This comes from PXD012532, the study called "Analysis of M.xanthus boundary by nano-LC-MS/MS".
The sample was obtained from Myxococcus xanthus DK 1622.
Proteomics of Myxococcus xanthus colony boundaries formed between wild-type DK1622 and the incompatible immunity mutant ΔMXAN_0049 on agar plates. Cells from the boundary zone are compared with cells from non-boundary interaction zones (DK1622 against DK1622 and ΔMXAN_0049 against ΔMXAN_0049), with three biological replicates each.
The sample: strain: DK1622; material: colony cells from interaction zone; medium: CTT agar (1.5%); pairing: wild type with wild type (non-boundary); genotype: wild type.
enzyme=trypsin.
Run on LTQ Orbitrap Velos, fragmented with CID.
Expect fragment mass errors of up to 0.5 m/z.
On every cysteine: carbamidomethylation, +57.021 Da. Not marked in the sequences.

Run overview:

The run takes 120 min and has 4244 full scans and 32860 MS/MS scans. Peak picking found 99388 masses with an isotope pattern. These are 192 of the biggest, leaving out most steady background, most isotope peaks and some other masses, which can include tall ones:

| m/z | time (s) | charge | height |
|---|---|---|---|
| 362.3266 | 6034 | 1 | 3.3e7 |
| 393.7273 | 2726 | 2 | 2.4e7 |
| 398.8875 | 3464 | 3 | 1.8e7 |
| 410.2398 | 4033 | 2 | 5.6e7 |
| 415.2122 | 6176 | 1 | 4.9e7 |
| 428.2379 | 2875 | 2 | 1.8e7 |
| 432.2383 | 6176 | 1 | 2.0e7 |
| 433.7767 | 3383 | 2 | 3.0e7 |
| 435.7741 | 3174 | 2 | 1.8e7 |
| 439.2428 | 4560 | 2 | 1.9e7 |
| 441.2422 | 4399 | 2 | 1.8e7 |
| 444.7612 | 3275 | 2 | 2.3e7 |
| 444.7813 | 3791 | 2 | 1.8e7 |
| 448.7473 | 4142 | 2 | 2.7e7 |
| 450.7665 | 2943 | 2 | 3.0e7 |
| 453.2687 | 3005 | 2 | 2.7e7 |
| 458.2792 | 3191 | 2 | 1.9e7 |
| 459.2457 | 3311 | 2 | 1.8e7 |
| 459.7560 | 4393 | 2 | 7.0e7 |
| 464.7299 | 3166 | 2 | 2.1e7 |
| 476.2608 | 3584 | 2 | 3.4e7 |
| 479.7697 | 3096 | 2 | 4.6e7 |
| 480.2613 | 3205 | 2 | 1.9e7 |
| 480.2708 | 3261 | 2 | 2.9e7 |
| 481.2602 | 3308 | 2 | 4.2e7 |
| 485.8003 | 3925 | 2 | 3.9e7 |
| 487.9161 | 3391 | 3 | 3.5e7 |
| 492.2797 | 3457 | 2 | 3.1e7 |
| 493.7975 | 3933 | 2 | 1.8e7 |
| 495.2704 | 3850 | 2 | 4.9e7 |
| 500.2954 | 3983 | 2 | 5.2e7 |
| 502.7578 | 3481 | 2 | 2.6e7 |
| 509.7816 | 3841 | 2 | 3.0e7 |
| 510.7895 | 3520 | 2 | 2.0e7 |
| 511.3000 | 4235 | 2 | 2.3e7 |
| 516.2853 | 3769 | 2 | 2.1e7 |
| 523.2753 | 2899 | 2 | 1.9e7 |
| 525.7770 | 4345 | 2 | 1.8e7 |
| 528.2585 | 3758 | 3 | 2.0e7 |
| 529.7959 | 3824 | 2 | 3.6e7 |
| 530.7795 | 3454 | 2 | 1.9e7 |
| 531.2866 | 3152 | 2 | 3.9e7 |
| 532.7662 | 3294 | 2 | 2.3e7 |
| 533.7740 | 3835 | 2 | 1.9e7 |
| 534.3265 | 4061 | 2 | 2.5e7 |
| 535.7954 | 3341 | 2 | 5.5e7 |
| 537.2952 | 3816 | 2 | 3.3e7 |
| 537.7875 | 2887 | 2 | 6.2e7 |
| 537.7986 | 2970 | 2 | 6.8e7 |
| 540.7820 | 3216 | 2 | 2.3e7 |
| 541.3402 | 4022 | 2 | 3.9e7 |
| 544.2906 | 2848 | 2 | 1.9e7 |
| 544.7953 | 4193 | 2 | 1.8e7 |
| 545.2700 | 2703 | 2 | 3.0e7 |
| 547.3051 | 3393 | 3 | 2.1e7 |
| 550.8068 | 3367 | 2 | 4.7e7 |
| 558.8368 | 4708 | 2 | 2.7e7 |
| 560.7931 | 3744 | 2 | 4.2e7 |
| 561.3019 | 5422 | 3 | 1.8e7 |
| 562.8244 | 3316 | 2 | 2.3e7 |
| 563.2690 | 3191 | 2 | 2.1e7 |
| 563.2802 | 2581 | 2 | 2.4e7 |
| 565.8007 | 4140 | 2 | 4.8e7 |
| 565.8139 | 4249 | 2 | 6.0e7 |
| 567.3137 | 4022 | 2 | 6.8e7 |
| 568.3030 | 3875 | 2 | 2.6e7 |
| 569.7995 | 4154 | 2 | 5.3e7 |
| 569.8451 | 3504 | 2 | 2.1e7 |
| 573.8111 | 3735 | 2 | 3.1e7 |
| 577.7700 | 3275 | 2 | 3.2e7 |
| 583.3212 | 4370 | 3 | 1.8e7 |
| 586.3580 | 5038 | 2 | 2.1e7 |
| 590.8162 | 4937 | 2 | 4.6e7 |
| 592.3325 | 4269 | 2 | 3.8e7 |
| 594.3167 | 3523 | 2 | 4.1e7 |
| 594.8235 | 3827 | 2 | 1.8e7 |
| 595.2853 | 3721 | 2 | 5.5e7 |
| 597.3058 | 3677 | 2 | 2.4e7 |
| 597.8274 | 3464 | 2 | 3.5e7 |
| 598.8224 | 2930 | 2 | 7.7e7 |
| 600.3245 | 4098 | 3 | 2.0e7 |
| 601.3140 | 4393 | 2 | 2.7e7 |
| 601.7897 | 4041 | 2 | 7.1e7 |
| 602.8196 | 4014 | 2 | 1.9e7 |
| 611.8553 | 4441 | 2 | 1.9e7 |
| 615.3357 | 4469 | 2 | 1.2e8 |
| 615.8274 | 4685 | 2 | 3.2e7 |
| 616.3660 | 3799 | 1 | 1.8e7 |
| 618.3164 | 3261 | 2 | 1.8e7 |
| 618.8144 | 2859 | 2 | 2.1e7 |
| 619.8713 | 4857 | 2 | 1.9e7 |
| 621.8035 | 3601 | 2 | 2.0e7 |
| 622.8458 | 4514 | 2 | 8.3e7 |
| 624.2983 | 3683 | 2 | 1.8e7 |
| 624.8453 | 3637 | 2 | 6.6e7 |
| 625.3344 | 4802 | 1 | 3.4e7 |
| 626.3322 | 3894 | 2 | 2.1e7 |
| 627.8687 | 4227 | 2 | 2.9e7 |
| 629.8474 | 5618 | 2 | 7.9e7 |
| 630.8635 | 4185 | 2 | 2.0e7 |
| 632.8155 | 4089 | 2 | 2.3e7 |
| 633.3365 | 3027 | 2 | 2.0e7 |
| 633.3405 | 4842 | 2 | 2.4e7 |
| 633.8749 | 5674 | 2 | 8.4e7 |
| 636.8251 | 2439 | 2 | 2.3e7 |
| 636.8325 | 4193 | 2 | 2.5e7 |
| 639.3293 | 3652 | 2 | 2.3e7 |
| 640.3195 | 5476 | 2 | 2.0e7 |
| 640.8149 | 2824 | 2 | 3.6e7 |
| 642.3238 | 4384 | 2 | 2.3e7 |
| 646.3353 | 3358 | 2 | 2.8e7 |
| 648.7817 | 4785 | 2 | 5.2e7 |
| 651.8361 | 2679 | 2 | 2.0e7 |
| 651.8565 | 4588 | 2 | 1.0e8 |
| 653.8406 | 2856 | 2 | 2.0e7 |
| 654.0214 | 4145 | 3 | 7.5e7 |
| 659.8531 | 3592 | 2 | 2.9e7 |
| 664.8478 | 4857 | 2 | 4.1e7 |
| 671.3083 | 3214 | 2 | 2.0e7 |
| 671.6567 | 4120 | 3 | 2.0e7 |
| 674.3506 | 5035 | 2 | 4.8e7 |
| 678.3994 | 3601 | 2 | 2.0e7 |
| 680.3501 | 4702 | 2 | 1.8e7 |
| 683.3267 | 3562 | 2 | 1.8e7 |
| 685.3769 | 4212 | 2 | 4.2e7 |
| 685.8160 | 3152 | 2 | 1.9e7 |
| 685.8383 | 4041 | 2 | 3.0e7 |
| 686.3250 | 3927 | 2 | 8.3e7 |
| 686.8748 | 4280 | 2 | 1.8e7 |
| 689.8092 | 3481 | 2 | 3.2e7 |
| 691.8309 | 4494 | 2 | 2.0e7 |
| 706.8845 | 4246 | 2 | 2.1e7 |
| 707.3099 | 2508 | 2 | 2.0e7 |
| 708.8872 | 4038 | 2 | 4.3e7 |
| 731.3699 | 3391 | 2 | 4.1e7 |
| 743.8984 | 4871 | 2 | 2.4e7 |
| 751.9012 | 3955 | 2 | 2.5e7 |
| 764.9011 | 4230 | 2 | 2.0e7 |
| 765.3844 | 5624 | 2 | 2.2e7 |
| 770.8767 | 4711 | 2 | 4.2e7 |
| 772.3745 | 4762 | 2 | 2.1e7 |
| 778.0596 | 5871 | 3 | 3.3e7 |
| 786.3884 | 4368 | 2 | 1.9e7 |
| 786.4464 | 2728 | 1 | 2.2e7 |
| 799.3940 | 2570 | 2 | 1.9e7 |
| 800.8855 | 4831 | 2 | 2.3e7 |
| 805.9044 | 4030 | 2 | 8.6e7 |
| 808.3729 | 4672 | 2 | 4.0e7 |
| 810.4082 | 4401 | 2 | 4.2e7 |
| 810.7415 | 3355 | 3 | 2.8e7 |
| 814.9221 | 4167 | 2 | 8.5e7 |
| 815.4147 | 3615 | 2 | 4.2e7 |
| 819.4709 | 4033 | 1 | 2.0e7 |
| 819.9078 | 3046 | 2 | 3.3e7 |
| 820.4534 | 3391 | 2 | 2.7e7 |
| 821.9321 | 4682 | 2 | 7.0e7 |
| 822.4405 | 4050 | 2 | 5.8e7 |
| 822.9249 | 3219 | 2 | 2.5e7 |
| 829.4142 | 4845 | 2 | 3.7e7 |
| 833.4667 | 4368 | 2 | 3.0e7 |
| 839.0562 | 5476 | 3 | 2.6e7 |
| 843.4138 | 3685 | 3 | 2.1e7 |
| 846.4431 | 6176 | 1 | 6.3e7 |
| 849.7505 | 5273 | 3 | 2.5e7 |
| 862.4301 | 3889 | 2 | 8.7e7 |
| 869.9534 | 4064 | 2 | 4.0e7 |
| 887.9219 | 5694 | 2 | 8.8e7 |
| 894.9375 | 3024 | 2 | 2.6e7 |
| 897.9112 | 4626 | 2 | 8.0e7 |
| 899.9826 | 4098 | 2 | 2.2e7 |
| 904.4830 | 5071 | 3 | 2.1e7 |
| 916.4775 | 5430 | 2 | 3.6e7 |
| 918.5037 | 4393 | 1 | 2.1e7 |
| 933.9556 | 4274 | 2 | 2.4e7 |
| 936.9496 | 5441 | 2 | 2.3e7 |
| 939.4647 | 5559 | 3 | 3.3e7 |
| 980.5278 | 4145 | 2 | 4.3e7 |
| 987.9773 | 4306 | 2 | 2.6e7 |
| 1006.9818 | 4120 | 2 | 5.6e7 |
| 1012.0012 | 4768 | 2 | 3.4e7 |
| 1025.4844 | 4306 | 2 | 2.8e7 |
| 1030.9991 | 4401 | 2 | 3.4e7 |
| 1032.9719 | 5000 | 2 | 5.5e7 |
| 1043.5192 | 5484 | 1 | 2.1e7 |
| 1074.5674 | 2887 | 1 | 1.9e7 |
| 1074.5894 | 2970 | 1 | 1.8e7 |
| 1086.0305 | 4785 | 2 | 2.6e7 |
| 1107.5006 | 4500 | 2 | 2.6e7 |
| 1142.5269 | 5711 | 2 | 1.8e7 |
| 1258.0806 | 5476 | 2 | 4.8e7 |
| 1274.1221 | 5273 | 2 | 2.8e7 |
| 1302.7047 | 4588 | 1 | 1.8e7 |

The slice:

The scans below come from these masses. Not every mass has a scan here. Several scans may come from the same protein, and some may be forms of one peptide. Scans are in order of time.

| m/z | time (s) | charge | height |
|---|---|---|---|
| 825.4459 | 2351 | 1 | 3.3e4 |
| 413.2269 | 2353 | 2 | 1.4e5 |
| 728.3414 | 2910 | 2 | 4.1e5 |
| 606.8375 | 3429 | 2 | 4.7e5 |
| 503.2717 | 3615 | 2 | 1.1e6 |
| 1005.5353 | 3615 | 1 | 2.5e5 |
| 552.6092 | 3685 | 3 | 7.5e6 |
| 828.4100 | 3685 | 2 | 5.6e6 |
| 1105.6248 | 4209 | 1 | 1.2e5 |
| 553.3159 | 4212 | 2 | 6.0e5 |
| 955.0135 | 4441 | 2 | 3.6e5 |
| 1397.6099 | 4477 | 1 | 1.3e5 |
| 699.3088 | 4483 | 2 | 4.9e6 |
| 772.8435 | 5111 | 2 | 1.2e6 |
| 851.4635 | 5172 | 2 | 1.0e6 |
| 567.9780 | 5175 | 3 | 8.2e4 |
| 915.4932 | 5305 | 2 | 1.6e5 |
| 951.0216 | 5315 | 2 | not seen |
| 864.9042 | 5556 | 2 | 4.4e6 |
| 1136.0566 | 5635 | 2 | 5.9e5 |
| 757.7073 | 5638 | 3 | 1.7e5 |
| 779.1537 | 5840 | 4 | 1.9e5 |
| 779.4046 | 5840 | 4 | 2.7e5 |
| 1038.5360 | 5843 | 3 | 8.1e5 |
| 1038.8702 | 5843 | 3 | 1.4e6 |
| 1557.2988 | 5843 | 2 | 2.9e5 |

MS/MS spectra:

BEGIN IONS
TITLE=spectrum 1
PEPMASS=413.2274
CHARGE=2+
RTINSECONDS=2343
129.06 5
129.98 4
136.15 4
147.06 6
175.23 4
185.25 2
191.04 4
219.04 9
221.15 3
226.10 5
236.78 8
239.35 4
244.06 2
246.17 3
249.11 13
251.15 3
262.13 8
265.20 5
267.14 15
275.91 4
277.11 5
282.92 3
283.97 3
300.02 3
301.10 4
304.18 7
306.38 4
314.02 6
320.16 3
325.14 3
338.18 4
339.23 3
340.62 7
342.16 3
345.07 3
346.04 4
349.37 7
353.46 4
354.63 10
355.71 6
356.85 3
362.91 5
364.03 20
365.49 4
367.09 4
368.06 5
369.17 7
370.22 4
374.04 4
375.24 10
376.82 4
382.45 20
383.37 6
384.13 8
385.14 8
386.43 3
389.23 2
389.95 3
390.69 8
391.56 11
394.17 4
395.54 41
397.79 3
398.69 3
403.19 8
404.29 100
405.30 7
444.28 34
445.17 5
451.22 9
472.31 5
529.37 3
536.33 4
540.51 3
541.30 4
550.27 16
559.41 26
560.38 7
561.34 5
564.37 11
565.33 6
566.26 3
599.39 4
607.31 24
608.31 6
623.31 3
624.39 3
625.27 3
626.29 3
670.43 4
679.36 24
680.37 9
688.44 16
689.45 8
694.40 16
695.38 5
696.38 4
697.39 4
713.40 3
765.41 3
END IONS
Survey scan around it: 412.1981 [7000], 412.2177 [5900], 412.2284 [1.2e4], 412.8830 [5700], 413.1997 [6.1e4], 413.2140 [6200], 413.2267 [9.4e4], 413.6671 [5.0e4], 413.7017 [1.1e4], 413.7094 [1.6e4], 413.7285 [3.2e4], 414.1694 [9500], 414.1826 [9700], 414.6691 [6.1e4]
Match: HEALLDK
Confidence in the match: very strong, 98%
Could also be: none
From: Dipeptidyl-peptidase (MXAN_3774, Q1D5W7)
Assigned peaks: y1 = 147.06, y2 = 262.13, y3 = 375.24, y5 = 559.41, y6 = 688.44, b2 = 267.14, b3 = 338.18, b4 = 451.22, b5 = 564.37, b6 = 679.36, y6-H2O = 670.43, b2-H2O = 249.11, b3-H2O = 320.16, precursor-H2O++ = 404.29, y5 iso1 = 560.38, b6 iso1 = 680.37, y6 iso1 = 689.45

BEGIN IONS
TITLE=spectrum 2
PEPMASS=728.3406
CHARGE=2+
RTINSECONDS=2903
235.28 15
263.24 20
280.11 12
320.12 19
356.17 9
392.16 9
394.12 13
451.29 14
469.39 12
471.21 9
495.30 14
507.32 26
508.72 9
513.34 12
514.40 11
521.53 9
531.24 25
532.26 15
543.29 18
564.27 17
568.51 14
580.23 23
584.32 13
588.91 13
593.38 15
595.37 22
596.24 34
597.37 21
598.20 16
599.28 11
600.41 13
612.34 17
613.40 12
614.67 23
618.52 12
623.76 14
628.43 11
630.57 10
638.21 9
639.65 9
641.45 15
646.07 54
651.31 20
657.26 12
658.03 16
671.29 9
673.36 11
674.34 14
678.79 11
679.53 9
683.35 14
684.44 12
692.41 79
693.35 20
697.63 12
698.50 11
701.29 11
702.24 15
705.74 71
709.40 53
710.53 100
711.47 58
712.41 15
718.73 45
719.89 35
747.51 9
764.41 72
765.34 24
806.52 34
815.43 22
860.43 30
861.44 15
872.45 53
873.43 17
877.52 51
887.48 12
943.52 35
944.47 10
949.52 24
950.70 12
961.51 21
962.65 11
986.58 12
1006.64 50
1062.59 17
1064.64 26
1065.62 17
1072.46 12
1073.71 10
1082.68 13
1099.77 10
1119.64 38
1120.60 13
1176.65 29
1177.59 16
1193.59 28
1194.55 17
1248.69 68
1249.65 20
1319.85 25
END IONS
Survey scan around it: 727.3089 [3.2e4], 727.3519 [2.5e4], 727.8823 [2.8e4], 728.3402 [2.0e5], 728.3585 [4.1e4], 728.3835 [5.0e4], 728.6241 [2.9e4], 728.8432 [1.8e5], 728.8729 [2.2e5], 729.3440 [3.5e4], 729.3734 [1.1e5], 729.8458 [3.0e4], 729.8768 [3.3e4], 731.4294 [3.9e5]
Match: VYEDGKPATTNNF
Confidence in the match: very strong, 99%
Could also be: none
From: Dipeptidyl-peptidase (MXAN_3774, Q1D5W7)
Assigned peaks: y2 = 280.11, y3 = 394.12, y4 = 495.30, y5 = 596.24, y7 = 764.41, y9 = 949.52, y10 = 1064.64, y11 = 1193.59, b2 = 263.24, b3 = 392.16, b4 = 507.32, b5 = 564.27, b6 = 692.41, b8 = 860.43, b9 = 961.51, b10 = 1062.59, b11 = 1176.65, b12++ = 646.07, b6-H2O = 674.34, b9-H2O = 943.52, a2 = 235.28, b6 iso1 = 693.35, y7 iso1 = 765.34, b8 iso1 = 861.44, y9 iso1 = 950.70, b9 iso1 = 962.65, y10 iso1 = 1065.62, b11 iso1 = 1177.59, y11 iso1 = 1194.55

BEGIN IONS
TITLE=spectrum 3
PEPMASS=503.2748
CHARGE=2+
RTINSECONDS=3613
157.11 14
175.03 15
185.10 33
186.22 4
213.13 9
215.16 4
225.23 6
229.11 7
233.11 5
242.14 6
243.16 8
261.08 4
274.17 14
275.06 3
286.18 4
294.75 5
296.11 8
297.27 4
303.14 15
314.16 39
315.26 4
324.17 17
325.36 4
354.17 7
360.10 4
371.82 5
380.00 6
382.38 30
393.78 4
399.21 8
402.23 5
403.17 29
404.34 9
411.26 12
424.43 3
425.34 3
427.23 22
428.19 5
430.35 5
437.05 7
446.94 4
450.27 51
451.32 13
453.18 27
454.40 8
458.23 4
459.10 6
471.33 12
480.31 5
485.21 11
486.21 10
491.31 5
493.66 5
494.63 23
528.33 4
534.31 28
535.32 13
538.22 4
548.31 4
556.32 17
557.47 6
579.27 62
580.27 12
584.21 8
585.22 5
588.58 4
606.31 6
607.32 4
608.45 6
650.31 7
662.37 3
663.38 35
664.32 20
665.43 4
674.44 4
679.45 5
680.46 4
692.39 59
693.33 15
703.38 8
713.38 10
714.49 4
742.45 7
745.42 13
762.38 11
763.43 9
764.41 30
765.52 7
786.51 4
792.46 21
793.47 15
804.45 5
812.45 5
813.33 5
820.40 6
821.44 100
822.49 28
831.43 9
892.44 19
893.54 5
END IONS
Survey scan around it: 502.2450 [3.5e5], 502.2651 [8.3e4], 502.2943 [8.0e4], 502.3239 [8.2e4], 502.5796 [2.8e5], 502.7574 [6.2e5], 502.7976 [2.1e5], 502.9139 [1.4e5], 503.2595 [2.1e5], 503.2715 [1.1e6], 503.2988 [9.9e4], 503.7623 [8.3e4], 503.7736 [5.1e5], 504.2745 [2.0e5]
Match: IAELEFQR
Confidence in the match: very strong, 99%
Could also be: none
From: Dipeptidyl-peptidase (MXAN_3774, Q1D5W7)
Assigned peaks: y1 = 175.03, y2 = 303.14, y3 = 450.27, y4 = 579.27, y5 = 692.39, y6 = 821.44, y6++ = 411.26, y7 = 892.44, b2 = 185.10, b3 = 314.16, b4 = 427.23, b5 = 556.32, b6 = 703.38, b7 = 831.43, y5-H2O = 674.44, b3-H2O = 296.11, b5-H2O = 538.22, a5 = 528.33, a2 or y1-H2O = 157.11, b4 iso1 = 428.19, y3 iso1 = 451.32, b5 iso1 = 557.47, y4 iso1 = 580.27, y5 iso1 = 693.33, y6 iso1 = 822.49, y7 iso1 = 893.54

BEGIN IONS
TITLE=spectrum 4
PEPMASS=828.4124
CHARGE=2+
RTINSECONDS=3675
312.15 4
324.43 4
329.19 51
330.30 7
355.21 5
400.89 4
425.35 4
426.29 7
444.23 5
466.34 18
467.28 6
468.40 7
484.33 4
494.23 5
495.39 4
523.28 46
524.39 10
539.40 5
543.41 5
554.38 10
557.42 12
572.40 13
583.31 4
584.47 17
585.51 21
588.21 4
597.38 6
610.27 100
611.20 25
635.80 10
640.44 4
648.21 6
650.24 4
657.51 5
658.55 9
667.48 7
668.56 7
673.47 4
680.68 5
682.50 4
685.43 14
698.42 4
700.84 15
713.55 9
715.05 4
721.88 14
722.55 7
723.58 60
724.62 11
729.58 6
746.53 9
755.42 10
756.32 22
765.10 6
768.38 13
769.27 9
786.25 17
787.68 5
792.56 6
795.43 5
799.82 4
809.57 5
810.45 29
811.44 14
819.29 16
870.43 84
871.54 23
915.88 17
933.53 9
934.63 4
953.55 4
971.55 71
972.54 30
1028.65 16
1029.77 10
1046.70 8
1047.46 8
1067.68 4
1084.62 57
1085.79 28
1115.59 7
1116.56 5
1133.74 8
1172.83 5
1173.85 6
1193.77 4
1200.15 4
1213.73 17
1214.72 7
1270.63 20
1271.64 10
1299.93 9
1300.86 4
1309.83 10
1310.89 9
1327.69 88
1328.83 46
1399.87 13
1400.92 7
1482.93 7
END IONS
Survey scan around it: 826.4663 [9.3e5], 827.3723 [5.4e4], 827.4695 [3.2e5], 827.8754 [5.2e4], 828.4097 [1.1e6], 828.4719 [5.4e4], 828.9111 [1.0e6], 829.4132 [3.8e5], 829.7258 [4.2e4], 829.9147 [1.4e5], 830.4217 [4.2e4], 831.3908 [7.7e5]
Match: GAQEGELTFISGHPGR
Confidence in the match: very strong, 99%
Could also be: none
From: Dipeptidyl-peptidase (MXAN_3774, Q1D5W7)
Assigned peaks: y3 = 329.19, y4 = 466.34, y5 = 523.28, y6 = 610.27, y7 = 723.58, y8 = 870.43, y9 = 971.55, y10 = 1084.62, y11 = 1213.73, y12 = 1270.63, y12++ = 635.80, y13++ = 700.84, b6 = 572.40, b7 = 685.43, b8 = 786.25, b9 = 933.53, b13 = 1327.69, y3-NH3 = 312.15, y9-H2O = 953.55, y10-NH3 = 1067.68, y14-H2O++ = 755.42, b5-NH3 = 426.29, b6-H2O = 554.38, b8-H2O = 768.38, b11-H2O = 1115.59, precursor-H2O++ = 819.29, y4 iso1 = 467.28, y5 iso1 = 524.39, y6 iso1 = 611.20, y7 iso1 = 724.62, b8-H2O iso1 = 769.27, y8 iso1 = 871.54, b9 iso1 = 934.63, y9 iso1 = 972.54, y10 iso1 = 1085.79, y11 iso1 = 1214.72, y12 iso1 = 1271.64, b13 iso1 = 1328.83

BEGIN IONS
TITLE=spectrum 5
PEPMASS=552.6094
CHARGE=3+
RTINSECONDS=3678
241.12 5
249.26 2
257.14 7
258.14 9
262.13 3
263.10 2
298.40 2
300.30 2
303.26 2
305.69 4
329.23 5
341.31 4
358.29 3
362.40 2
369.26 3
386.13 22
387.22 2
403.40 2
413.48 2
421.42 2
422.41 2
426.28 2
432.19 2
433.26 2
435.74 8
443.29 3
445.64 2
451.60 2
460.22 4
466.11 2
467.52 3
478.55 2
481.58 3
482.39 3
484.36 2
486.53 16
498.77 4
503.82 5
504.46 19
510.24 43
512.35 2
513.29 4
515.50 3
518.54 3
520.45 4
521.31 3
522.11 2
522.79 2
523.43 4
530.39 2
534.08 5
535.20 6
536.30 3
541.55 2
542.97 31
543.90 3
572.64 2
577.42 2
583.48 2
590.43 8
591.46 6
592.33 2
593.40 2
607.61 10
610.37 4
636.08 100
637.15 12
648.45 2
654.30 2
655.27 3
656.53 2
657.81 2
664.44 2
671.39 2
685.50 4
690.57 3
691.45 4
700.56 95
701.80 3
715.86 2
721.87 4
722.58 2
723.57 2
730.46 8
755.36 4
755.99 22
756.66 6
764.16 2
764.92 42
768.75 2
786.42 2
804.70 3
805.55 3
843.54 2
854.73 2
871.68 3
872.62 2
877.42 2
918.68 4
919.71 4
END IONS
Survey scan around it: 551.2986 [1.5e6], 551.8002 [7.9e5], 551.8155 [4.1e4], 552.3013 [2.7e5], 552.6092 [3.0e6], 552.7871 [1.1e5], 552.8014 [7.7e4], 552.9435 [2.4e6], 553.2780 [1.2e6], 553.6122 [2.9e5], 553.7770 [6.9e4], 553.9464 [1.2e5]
Same neutral mass as scan 4, at another charge and at about the same time. The peaks in common include scan 4's y3, y5, y6, y12++ and y13++.
Match: GAQEGELTFISGHPGR
Confidence in the match: very strong, 99%
Could also be: none
From: Dipeptidyl-peptidase (MXAN_3774, Q1D5W7)
Assigned peaks: y3 = 329.23, y5 = 523.43, y6 = 610.37, y9++ = 486.53, y10++ = 542.97, y11++ = 607.61, y12++ = 636.08, y13++ = 700.56, y14+++ = 510.24, b3 = 257.14, b4 = 386.13, b5 = 443.29, b4 iso1 = 387.22

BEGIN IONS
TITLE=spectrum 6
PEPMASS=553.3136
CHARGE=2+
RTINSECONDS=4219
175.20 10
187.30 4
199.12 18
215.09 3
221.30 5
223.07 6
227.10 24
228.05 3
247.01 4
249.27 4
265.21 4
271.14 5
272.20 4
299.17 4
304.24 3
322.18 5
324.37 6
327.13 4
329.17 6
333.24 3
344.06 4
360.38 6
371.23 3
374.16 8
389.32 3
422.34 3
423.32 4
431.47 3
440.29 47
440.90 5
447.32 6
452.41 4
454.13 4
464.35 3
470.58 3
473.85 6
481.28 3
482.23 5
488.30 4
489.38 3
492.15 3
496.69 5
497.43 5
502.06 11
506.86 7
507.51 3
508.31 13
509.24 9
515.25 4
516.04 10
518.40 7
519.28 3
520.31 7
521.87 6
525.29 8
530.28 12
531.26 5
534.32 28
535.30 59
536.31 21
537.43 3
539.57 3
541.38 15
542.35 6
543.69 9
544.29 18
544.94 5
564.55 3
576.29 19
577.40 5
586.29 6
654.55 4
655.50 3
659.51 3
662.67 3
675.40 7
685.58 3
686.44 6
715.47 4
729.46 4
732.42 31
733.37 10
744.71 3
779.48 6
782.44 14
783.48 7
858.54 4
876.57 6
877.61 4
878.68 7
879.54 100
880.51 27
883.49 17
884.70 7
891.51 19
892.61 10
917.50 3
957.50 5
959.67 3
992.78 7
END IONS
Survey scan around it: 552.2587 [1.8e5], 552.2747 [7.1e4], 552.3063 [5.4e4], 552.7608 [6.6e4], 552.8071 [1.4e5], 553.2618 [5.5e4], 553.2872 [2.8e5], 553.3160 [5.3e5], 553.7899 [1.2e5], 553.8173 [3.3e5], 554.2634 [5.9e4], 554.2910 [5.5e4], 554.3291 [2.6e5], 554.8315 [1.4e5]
Match: LLFGVENSVK
Confidence in the match: very strong, 99%
Could also be: none
From: Dipeptidyl-peptidase (MXAN_3774, Q1D5W7)
Assigned peaks: y3 = 333.24, y4 = 447.32, y5 = 576.29, y6 = 675.40, y7 = 732.42, y8 = 879.54, y8++ = 440.29, b2 = 227.10, b3 = 374.16, b5 = 530.28, a2 = 199.12, precursor-H2O++ = 544.29, b5 iso1 = 531.26, y5 iso1 = 577.40, y7 iso1 = 733.37, y8 iso1 = 880.51

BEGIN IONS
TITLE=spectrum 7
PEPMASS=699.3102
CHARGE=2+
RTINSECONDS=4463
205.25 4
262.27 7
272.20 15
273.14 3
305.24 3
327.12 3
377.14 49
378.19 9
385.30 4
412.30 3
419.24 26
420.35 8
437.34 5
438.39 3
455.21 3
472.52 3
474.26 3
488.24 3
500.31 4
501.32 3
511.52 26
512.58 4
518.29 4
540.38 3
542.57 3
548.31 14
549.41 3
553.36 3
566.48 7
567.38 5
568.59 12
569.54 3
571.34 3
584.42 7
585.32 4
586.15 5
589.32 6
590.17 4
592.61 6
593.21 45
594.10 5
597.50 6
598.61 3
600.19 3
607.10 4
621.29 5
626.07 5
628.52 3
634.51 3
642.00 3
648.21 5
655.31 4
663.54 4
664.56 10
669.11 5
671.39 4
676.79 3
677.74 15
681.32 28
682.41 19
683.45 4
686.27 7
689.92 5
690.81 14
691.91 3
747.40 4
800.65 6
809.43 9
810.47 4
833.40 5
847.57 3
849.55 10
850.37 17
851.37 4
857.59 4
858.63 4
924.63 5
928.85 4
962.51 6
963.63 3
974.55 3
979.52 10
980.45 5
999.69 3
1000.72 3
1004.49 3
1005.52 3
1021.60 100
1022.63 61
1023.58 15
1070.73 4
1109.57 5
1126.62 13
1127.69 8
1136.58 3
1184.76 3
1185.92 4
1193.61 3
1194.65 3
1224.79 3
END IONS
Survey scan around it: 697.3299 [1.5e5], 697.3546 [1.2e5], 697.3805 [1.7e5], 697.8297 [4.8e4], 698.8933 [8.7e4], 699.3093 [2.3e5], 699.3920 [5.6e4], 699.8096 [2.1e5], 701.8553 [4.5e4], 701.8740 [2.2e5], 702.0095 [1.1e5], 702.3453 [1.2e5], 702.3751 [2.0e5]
Match: FGGDPDNFEFPR
Confidence in the match: very strong, 99%
Could also be: none
From: Dipeptidyl-peptidase (MXAN_3774, Q1D5W7)
Assigned peaks: y2 = 272.20, y3 = 419.24, y4 = 548.31, y6 = 809.43, y8 = 1021.60, y8++ = 511.52, y9 = 1136.58, y10 = 1193.61, b2 = 205.25, b3 = 262.27, b4 = 377.14, b5 = 474.26, b6 = 589.32, b8 = 850.37, b9 = 979.52, b10 = 1126.62, y8-NH3 = 1004.49, b6-H2O = 571.34, b7-NH3 = 686.27, b8-NH3 = 833.40, b4 iso1 = 378.19, y3 iso1 = 420.35, y4 iso1 = 549.41, y6 iso1 = 810.47, b8 iso1 = 851.37, b9 iso1 = 980.45, y8 iso1 = 1022.63, b10 iso1 = 1127.69

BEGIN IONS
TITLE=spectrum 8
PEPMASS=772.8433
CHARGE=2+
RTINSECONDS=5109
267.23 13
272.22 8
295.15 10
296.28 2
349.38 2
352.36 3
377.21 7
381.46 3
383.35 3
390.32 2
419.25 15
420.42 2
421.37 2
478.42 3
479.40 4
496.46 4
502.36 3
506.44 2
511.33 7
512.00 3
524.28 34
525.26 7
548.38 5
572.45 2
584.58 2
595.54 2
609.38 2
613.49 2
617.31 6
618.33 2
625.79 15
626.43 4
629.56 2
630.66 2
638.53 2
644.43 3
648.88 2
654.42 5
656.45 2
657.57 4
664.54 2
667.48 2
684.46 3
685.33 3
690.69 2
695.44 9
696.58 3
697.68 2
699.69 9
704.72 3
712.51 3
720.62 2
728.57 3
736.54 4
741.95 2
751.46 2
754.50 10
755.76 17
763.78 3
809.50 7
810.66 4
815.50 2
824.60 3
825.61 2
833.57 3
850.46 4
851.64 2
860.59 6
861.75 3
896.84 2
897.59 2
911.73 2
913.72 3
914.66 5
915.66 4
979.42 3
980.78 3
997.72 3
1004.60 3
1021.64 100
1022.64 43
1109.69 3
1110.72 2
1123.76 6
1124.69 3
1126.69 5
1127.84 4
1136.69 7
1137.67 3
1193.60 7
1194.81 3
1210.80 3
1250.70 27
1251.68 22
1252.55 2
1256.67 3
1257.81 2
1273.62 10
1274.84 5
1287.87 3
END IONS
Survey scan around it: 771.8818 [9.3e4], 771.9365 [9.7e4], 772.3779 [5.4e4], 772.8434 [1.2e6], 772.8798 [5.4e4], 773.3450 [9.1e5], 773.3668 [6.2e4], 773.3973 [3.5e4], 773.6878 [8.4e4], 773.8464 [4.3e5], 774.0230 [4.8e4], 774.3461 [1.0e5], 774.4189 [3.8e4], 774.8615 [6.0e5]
Against scan 7, this peptide measures about 147.07 Da heavier. Shared peaks include that scan's y2, y3, y4, y6, y8, y9 and y10. Moved by the same mass: that scan's b2 to 352.36 (b3 here), b4 to 524.28 (b5 here), b9 to 1126.69 (b10 here), b10 to 1273.62 (b11 here).
Match: FFGGDPDNFEFPR
Confidence in the match: very strong, 99%
Could also be: none
From: Dipeptidyl-peptidase (MXAN_3774, Q1D5W7)
Assigned peaks: y2 = 272.22, y3 = 419.25, y4 = 548.38, y5 = 695.44, y6 = 809.50, y8 = 1021.64, y9 = 1136.69, y10 = 1193.60, y11 = 1250.70, y11++ = 625.79, y12++ = 699.69, b2 = 295.15, b3 = 352.36, b5 = 524.28, b8 = 850.46, b10 = 1126.69, b11 = 1273.62, b5-H2O = 506.44, b9-H2O = 979.42, b11-NH3 = 1256.67, a2 = 267.23, y3 iso1 = 420.42, b5 iso1 = 525.26, y5 iso1 = 696.58, y6 iso1 = 810.66, b8 iso1 = 851.64, y8 iso1 = 1022.64, b10 iso1 = 1127.84, y9 iso1 = 1137.67, y11 iso1 = 1251.68, b11-NH3 iso1 = 1257.81

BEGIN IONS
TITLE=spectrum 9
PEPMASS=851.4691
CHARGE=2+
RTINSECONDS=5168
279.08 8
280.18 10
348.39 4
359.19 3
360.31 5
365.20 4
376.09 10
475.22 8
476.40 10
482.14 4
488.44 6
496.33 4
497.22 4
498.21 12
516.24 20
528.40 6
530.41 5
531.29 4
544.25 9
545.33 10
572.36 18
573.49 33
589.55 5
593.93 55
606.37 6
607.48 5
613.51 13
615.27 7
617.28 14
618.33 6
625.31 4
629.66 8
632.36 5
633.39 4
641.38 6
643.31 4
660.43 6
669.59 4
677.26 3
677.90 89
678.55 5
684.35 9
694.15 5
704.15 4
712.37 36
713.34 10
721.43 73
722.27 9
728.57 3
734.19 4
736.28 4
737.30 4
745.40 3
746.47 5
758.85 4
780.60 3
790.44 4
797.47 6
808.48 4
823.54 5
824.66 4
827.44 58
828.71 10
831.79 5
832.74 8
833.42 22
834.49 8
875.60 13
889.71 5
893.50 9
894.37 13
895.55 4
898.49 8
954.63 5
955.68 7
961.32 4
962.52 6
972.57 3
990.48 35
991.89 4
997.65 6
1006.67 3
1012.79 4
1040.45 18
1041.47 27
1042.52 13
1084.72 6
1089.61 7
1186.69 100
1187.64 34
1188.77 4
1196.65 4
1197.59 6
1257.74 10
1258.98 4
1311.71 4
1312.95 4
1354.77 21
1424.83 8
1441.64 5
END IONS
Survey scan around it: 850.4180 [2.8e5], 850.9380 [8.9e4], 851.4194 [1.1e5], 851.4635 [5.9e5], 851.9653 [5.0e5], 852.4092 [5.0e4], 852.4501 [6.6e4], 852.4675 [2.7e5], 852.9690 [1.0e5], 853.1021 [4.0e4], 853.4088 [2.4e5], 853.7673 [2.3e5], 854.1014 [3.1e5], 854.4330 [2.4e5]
Match: LFSPAPVYPELEIAR
Confidence in the match: very strong, 99%
Could also be: none
From: Dipeptidyl-peptidase (MXAN_3774, Q1D5W7)
Assigned peaks: y3 = 359.19, y7 = 827.44, y8 = 990.48, y9 = 1089.61, y9++ = 545.33, y10 = 1186.69, y10++ = 593.93, y11 = 1257.74, y11++ = 629.66, y12 = 1354.77, y12++ = 677.90, y13++ = 721.43, b3 = 348.39, b5 = 516.24, b6 = 613.51, b7 = 712.37, b8 = 875.60, y13-NH3 = 1424.83, b5-H2O = 498.21, b9-H2O = 954.63, b11-H2O = 1196.65, a7 = 684.35, b7 iso1 = 713.34, y10 iso1 = 1187.64

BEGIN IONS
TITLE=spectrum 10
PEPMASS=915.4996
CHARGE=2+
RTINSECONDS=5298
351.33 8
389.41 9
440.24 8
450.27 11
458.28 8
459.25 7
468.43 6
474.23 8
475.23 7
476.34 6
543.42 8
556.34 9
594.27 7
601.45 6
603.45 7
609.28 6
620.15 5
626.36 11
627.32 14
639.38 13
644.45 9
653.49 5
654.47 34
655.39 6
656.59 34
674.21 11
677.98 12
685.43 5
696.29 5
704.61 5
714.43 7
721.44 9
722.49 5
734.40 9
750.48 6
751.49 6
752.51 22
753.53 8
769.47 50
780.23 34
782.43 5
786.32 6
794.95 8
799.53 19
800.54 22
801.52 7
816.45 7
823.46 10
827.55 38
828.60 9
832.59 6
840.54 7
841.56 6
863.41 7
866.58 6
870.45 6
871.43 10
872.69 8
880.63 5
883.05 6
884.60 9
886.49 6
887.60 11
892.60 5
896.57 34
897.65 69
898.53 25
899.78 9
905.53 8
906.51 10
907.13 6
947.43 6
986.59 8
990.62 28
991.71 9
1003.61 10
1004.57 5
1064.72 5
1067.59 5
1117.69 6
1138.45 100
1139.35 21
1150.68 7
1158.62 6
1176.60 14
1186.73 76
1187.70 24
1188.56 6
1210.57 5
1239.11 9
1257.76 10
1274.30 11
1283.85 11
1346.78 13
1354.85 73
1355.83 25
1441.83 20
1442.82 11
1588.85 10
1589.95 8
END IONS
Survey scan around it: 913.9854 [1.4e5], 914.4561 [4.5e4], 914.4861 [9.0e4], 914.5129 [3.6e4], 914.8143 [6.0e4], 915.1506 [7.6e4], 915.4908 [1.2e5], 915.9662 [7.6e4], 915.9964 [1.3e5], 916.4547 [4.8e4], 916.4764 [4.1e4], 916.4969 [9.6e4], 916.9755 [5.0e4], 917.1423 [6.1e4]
Against scan 9, the neutral mass is about 128.06 Da heavier. Recurring here: that scan's y7, y8, y10, y11, y12, y12++ and y13++. Shifted by that mass: that scan's b3 to 476.34 (b4 here), b5 to 644.45 (b6 here), b7 to 840.54 (b8 here), b8 to 1003.61 (b9 here).
Match: QLFSPAPVYPELEIAR
Confidence in the match: very strong, 99%
Could also be: none
From: Dipeptidyl-peptidase (MXAN_3774, Q1D5W7)
Assigned peaks: y5 = 601.45, y7 = 827.55, y8 = 990.62, y10 = 1186.73, y11 = 1257.76, y12 = 1354.85, y12++ = 677.98, y13 = 1441.83, y13++ = 721.44, y14 = 1588.85, y14++ = 794.95, b3 = 389.41, b4 = 476.34, b6 = 644.45, b8 = 840.54, b9 = 1003.61, b4-H2O = 458.28, b5-NH3 = 556.34, b6-H2O = 626.36, b6-NH3 = 627.32, b8-NH3 = 823.46, b9-NH3 = 986.59, precursor-H2O++ = 906.51, y7 iso1 = 828.60, y8 iso1 = 991.71, b9 iso1 = 1004.57, y10 iso1 = 1187.70, y12 iso1 = 1355.83, y13 iso1 = 1442.82, y14 iso1 = 1589.95

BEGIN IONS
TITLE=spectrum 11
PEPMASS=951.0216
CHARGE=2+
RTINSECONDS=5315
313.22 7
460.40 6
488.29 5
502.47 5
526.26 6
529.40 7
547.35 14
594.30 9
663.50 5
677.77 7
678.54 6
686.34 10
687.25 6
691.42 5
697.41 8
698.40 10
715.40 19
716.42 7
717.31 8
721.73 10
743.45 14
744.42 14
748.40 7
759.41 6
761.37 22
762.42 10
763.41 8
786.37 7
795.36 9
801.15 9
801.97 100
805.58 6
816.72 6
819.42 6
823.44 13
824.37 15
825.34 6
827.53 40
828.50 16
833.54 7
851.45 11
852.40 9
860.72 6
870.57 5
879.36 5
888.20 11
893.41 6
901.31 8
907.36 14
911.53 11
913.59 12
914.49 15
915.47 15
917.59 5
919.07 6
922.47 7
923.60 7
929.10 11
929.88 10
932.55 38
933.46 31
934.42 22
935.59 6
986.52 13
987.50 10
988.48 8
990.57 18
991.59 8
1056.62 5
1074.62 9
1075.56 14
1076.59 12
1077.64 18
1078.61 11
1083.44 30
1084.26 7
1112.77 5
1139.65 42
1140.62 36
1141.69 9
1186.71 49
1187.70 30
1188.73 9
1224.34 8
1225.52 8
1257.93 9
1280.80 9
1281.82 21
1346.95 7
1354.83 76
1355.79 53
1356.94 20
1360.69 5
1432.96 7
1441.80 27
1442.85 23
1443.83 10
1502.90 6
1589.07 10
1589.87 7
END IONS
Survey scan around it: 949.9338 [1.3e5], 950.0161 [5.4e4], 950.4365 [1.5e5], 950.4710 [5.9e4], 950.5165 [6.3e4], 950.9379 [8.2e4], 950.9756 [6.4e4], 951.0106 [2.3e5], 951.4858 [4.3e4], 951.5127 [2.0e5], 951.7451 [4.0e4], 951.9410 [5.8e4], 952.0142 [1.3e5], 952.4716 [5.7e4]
Relative to scan 10, this peptide measures about 71.04 Da heavier. The peaks in common include that scan's y7, y8, y10, y12, y13 and y13++. Shifted by that mass: that scan's b3 to 460.40 (b4 here), b4 to 547.35 (b5 here), b6 to 715.40 (b7 here), b8 to 911.53 (b9 here), b9 to 1074.62 (b10 here).
Match: AQLFSPAPVYPELEIAR
Confidence in the match: very strong, 99%
Could also be: none
From: Dipeptidyl-peptidase (MXAN_3774, Q1D5W7)
Assigned peaks: y4 = 488.29, y7 = 827.53, y8 = 990.57, y10 = 1186.71, y12 = 1354.83, y13 = 1441.80, y13++ = 721.73, y15++ = 851.45, y16++ = 915.47, b3 = 313.22, b4 = 460.40, b5 = 547.35, b7 = 715.40, b9 = 911.53, b10 = 1074.62, b5-H2O = 529.40, b7-H2O = 697.41, b7-NH3 = 698.40, b10-H2O = 1056.62, b8-NH3 or y14++ = 795.36, b7 iso1 = 716.42, y7 iso1 = 828.50, y8 iso1 = 991.59, y10 iso1 = 1187.70, y12 iso1 = 1355.79, y13 iso1 = 1442.85

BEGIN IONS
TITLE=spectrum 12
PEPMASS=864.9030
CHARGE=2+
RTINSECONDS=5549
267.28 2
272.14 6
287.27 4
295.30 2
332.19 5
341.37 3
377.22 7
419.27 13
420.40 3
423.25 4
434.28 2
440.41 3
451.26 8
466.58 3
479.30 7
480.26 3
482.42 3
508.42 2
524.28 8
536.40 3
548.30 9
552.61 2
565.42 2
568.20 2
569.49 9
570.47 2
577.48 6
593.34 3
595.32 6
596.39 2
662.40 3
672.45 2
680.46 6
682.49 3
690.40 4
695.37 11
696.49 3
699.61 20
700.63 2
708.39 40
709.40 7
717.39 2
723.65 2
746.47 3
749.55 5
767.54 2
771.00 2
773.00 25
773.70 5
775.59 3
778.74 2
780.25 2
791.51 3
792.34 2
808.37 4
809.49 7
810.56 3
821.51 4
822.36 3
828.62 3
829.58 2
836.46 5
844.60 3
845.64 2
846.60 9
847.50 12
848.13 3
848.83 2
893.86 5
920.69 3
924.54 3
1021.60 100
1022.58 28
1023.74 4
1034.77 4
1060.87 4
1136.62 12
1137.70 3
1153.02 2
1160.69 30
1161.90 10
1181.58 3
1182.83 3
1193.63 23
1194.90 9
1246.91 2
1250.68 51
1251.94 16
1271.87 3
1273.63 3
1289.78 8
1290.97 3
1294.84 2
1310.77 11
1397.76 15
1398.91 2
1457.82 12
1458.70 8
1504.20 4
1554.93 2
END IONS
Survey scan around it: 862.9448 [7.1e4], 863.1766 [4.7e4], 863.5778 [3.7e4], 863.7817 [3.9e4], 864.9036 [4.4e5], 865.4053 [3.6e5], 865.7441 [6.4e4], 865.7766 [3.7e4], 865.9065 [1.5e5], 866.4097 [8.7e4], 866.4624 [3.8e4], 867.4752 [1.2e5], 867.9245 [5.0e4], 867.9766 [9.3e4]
Relative to scan 8, this peptide measures about 184.12 Da heavier. The peaks in common include that scan's y4, y5, y6, y8, y9, y10, y11 and y12++. Moved by the same mass: scan 8's b2 to 479.30 (b4 here), b3 to 536.40 (b5 here), b5 to 708.39 (b7 here), b10 to 1310.77 (b12 here), b11 to 1457.82 (b13 here).
Match: IAFFGGDPDNFEFPR
Confidence in the match: very strong, 99%
Could also be: none
From: Dipeptidyl-peptidase (MXAN_3774, Q1D5W7)
Assigned peaks: y2 = 272.14, y3 = 419.27, y4 = 548.30, y5 = 695.37, y6 = 809.49, y7 = 924.54, y8 = 1021.60, y9 = 1136.62, y10 = 1193.63, y11 = 1250.68, y12 = 1397.76, y12++ = 699.61, y13++ = 773.00, b3 = 332.19, b4 = 479.30, b5 = 536.40, b6 = 593.34, b7 = 708.39, b9 = 920.69, b11 = 1181.58, b12 = 1310.77, b13 = 1457.82, b14 = 1554.93, y6-H2O = 791.51, a4 = 451.26, a5 = 508.42, a6 = 565.42, y3 iso1 = 420.40, y5 iso1 = 696.49, b7 iso1 = 709.40, y6 iso1 = 810.56, y8 iso1 = 1022.58, y9 iso1 = 1137.70, y12 iso1 = 1398.91, b13 iso1 = 1458.70

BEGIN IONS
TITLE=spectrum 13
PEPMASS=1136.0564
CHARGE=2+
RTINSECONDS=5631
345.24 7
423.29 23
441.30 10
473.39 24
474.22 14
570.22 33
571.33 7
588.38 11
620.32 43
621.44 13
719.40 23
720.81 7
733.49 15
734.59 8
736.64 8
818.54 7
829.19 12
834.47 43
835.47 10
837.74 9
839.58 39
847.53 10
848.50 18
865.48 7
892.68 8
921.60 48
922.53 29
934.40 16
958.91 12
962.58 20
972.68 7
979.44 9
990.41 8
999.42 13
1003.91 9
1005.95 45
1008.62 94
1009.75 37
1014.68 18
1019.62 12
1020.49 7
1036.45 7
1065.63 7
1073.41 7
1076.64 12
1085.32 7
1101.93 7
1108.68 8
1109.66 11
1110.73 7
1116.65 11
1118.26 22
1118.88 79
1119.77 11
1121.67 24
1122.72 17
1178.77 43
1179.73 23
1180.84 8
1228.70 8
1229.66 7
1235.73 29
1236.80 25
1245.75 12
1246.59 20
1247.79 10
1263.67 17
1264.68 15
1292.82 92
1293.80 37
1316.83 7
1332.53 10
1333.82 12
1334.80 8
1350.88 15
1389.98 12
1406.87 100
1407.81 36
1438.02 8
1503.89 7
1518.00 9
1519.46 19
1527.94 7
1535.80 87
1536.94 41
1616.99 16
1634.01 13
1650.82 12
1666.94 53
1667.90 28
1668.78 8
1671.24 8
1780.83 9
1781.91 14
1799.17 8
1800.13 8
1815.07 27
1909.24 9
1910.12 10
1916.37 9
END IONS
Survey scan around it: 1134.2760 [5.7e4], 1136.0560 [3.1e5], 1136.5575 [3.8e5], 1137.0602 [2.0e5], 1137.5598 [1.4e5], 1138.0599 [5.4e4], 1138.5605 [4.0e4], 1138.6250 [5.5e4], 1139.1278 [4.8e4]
Match: QDLTFMENGGGLSSTLFQVAR
Confidence in the match: very strong, 99%
Could also be: none
From: Dipeptidyl-peptidase (MXAN_3774, Q1D5W7)
Assigned peaks: y3 = 345.24, y4 = 473.39, y5 = 620.32, y6 = 733.49, y7 = 834.47, y8 = 921.60, y9 = 1008.62, y10 = 1121.67, y11 = 1178.77, y12 = 1235.73, y13 = 1292.82, y14 = 1406.87, y15 = 1535.80, y16 = 1666.94, y19++ = 1014.68, b7 = 865.48, b8 = 979.44, b9 = 1036.45, b12 = 1263.67, b4-NH3 = 441.30, b5-NH3 = 588.38, b6-NH3 = 719.40, b7-H2O = 847.53, b7-NH3 = 848.50, b8-NH3 = 962.58, b9-NH3 = 1019.62, b12-NH3 = 1246.59, b17-H2O = 1780.83, b17-NH3 = 1781.91, a10 = 1065.63, y5 iso1 = 621.44, y6 iso1 = 734.59, y7 iso1 = 835.47, y8 iso1 = 922.53, y9 iso1 = 1009.75, b9-NH3 iso1 = 1020.49, y10 iso1 = 1122.72, y11 iso1 = 1179.73, y12 iso1 = 1236.80, b12 iso1 = 1264.68, y13 iso1 = 1293.80, y14 iso1 = 1407.81, y15 iso1 = 1536.94, y16 iso1 = 1667.90

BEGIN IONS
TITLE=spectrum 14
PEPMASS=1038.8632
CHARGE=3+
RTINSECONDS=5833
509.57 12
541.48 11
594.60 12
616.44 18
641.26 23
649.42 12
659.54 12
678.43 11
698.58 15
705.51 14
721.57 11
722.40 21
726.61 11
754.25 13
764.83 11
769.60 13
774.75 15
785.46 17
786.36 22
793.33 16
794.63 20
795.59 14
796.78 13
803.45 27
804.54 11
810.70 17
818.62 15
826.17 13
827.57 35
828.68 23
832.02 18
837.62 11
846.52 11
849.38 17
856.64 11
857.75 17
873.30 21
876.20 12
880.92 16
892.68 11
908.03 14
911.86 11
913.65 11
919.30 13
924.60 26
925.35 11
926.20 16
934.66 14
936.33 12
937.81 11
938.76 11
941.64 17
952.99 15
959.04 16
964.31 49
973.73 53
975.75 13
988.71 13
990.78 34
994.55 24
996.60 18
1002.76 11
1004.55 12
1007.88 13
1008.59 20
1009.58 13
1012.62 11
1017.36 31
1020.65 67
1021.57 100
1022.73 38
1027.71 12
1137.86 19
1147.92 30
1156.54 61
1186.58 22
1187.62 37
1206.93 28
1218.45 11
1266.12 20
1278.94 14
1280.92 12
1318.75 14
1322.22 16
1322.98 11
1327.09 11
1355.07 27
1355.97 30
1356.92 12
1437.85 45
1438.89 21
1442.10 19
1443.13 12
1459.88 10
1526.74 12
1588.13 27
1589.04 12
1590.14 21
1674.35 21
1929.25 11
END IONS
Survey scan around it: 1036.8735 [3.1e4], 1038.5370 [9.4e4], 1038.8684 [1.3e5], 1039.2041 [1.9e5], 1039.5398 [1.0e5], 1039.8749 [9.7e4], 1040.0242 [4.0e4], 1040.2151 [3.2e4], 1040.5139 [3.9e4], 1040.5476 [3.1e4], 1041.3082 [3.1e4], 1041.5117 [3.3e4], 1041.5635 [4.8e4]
Match: EFNQANVPALEAQ[Deamidated]LFSPAPVYPELEIAR
Confidence in the match: very weak, 25%
Could also be: other (moderate, 75%)
From: Dipeptidyl-peptidase (MXAN_3774, Q1D5W7), if the peptide is right
Assigned peaks: y7 = 827.57, y8 = 990.78, y10 = 1186.58, y13++ = 721.57, y21++ = 1156.54, b7 = 803.45, b14 = 1526.74, b15++ = 837.62, b16++ = 880.92, y21-H2O++ = 1147.92, b7-H2O = 785.46, b7 iso1 = 804.54, y7 iso1 = 828.68

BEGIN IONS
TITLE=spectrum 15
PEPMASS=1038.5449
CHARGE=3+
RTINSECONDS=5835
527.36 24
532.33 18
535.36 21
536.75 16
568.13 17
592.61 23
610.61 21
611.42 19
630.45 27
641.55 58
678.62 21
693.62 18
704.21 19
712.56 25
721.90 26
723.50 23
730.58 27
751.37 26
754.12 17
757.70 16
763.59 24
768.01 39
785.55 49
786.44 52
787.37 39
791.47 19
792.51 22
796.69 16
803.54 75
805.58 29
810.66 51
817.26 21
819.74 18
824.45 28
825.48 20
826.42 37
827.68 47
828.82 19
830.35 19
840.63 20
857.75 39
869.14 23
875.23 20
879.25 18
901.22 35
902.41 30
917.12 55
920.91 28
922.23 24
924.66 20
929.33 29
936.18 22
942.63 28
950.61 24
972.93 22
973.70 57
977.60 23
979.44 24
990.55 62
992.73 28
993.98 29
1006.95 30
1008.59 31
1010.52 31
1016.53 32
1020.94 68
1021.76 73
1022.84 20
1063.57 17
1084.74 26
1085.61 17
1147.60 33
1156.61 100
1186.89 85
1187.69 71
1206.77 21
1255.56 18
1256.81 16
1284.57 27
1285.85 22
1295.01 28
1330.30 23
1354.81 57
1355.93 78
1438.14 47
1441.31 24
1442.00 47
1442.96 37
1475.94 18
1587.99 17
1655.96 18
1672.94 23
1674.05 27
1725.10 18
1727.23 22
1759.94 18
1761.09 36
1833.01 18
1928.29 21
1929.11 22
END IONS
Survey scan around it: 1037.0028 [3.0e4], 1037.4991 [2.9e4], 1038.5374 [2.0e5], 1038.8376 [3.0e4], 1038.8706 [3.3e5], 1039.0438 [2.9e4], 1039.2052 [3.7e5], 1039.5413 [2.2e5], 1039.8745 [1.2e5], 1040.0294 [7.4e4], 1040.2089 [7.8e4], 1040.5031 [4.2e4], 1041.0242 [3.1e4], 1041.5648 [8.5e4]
Compared with scan 11, this peptide measures about 1212.58 Da heavier. The peaks in common include that scan's y7, y8, y10, y12 and y13. Shifted by that mass: scan 11's b4 to 1672.94 (b15 here), b5 to 1759.94 (b16 here), b7 to 1928.29 (b18 here).
Match: EFNQANVPALEAQLFSPAPVYPELEIAR
Confidence in the match: strong, 90%
Could also be: none
From: Dipeptidyl-peptidase (MXAN_3774, Q1D5W7)
Assigned peaks: y6 = 730.58, y7 = 827.68, y8 = 990.55, y10 = 1186.89, y12 = 1354.81, y13 = 1442.00, y21++ = 1156.61, b7 = 803.54, b10 = 1084.74, b14++ = 763.59, b15 = 1672.94, b16 = 1759.94, b17++ = 929.33, b18 = 1928.29, b7-H2O = 785.55, y7 iso1 = 828.82, b10 iso1 = 1085.61, y13 iso1 = 1442.96, b15 iso1 = 1674.05, b18 iso1 = 1929.11

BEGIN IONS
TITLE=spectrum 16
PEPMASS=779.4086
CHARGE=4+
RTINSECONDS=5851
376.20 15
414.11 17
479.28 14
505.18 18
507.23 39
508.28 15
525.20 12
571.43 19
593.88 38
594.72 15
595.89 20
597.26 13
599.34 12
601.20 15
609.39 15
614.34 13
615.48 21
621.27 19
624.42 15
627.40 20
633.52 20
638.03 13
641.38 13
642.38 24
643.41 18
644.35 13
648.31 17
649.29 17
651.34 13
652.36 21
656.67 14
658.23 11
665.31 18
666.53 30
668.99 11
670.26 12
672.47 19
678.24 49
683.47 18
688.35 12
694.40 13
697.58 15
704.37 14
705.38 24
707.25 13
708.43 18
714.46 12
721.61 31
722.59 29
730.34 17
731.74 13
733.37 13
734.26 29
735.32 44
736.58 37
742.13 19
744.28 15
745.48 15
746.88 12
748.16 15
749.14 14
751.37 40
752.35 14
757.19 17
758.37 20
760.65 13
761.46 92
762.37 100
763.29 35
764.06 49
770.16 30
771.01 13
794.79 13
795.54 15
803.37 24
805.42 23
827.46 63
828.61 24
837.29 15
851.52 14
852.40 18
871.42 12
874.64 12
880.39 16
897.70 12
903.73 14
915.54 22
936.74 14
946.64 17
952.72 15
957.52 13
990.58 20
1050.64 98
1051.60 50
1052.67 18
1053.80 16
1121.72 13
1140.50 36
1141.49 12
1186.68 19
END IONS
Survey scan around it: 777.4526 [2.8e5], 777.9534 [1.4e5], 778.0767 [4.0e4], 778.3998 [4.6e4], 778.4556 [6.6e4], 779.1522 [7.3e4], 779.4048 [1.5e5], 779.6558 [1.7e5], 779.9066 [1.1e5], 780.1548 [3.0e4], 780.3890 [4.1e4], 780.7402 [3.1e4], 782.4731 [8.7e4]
Match: EFNQANVPALEAQLFSPAPVYPELEIAR isolated at M+1
Confidence in the match: moderate, 80%
Could also be: other (very weak, 20%)
From: Dipeptidyl-peptidase (MXAN_3774, Q1D5W7), if the peptide is right
Assigned peaks: y5 = 601.20, y6 = 730.34, y7 = 827.46, y8 = 990.58, y10 = 1186.68, y10++ = 593.88, y13++ = 721.61, y15++ = 851.52, y16++ = 915.54, b6 = 704.37, b7 = 803.37, b16++ = 880.39, y7 iso1 = 828.61

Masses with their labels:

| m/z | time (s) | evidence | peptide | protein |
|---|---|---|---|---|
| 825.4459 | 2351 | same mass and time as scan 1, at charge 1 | HEALLDK | Dipeptidyl-peptidase (Q1D5W7) |
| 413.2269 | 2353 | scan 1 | HEALLDK | Dipeptidyl-peptidase (Q1D5W7) |
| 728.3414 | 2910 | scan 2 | VYEDGKPATTNNF | Dipeptidyl-peptidase (Q1D5W7) |
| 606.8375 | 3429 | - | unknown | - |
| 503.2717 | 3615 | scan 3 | IAELEFQR | Dipeptidyl-peptidase (Q1D5W7) |
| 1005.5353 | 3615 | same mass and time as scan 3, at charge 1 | IAELEFQR | Dipeptidyl-peptidase (Q1D5W7) |
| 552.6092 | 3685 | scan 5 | GAQEGELTFISGHPGR | Dipeptidyl-peptidase (Q1D5W7) |
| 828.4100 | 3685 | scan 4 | GAQEGELTFISGHPGR | Dipeptidyl-peptidase (Q1D5W7) |
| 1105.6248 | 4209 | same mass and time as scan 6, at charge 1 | LLFGVENSVK | Dipeptidyl-peptidase (Q1D5W7) |
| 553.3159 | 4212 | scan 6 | LLFGVENSVK | Dipeptidyl-peptidase (Q1D5W7) |
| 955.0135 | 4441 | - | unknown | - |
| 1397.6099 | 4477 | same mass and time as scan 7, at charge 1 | FGGDPDNFEFPR | Dipeptidyl-peptidase (Q1D5W7) |
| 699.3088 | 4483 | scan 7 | FGGDPDNFEFPR | Dipeptidyl-peptidase (Q1D5W7) |
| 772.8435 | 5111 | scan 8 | FFGGDPDNFEFPR | Dipeptidyl-peptidase (Q1D5W7) |
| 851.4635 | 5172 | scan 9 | LFSPAPVYPELEIAR | Dipeptidyl-peptidase (Q1D5W7) |
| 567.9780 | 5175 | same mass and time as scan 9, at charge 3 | LFSPAPVYPELEIAR | Dipeptidyl-peptidase (Q1D5W7) |
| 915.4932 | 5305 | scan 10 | QLFSPAPVYPELEIAR | Dipeptidyl-peptidase (Q1D5W7) |
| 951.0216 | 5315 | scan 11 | AQLFSPAPVYPELEIAR | Dipeptidyl-peptidase (Q1D5W7) |
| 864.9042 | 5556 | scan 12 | IAFFGGDPDNFEFPR | Dipeptidyl-peptidase (Q1D5W7) |
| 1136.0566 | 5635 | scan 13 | QDLTFMENGGGLSSTLFQVAR | Dipeptidyl-peptidase (Q1D5W7) |
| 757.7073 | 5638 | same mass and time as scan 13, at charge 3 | QDLTFMENGGGLSSTLFQVAR | Dipeptidyl-peptidase (Q1D5W7) |
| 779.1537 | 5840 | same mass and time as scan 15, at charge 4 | EFNQANVPALEAQLFSPAPVYPELEIAR | Dipeptidyl-peptidase (Q1D5W7) |
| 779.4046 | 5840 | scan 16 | EFNQANVPALEAQLFSPAPVYPELEIAR isolated at M+1 (uncertain) | Dipeptidyl-peptidase (Q1D5W7), if the peptide is right |
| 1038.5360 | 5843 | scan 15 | EFNQANVPALEAQLFSPAPVYPELEIAR | Dipeptidyl-peptidase (Q1D5W7) |
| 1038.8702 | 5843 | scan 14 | EFNQANVPALEAQ[Deamidated]LFSPAPVYPELEIAR (only a guess) | Dipeptidyl-peptidase (Q1D5W7), if the peptide is right |
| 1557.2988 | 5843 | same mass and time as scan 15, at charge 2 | EFNQANVPALEAQLFSPAPVYPELEIAR | Dipeptidyl-peptidase (Q1D5W7) |

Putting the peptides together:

- Scans 1, 2, 3, 4, 5, 6, 7, 8, 9, 10, 11, 12, 13 and 15: 13 peptides of Dipeptidyl-peptidase (MXAN_3774, Q1D5W7). These scans cover residues 211-225, 235-247, 254-269, 276-283, 318-327, 333-339, 385-405 and 424-451 of its 714 residues. Scans 14 and 16 may belong here too.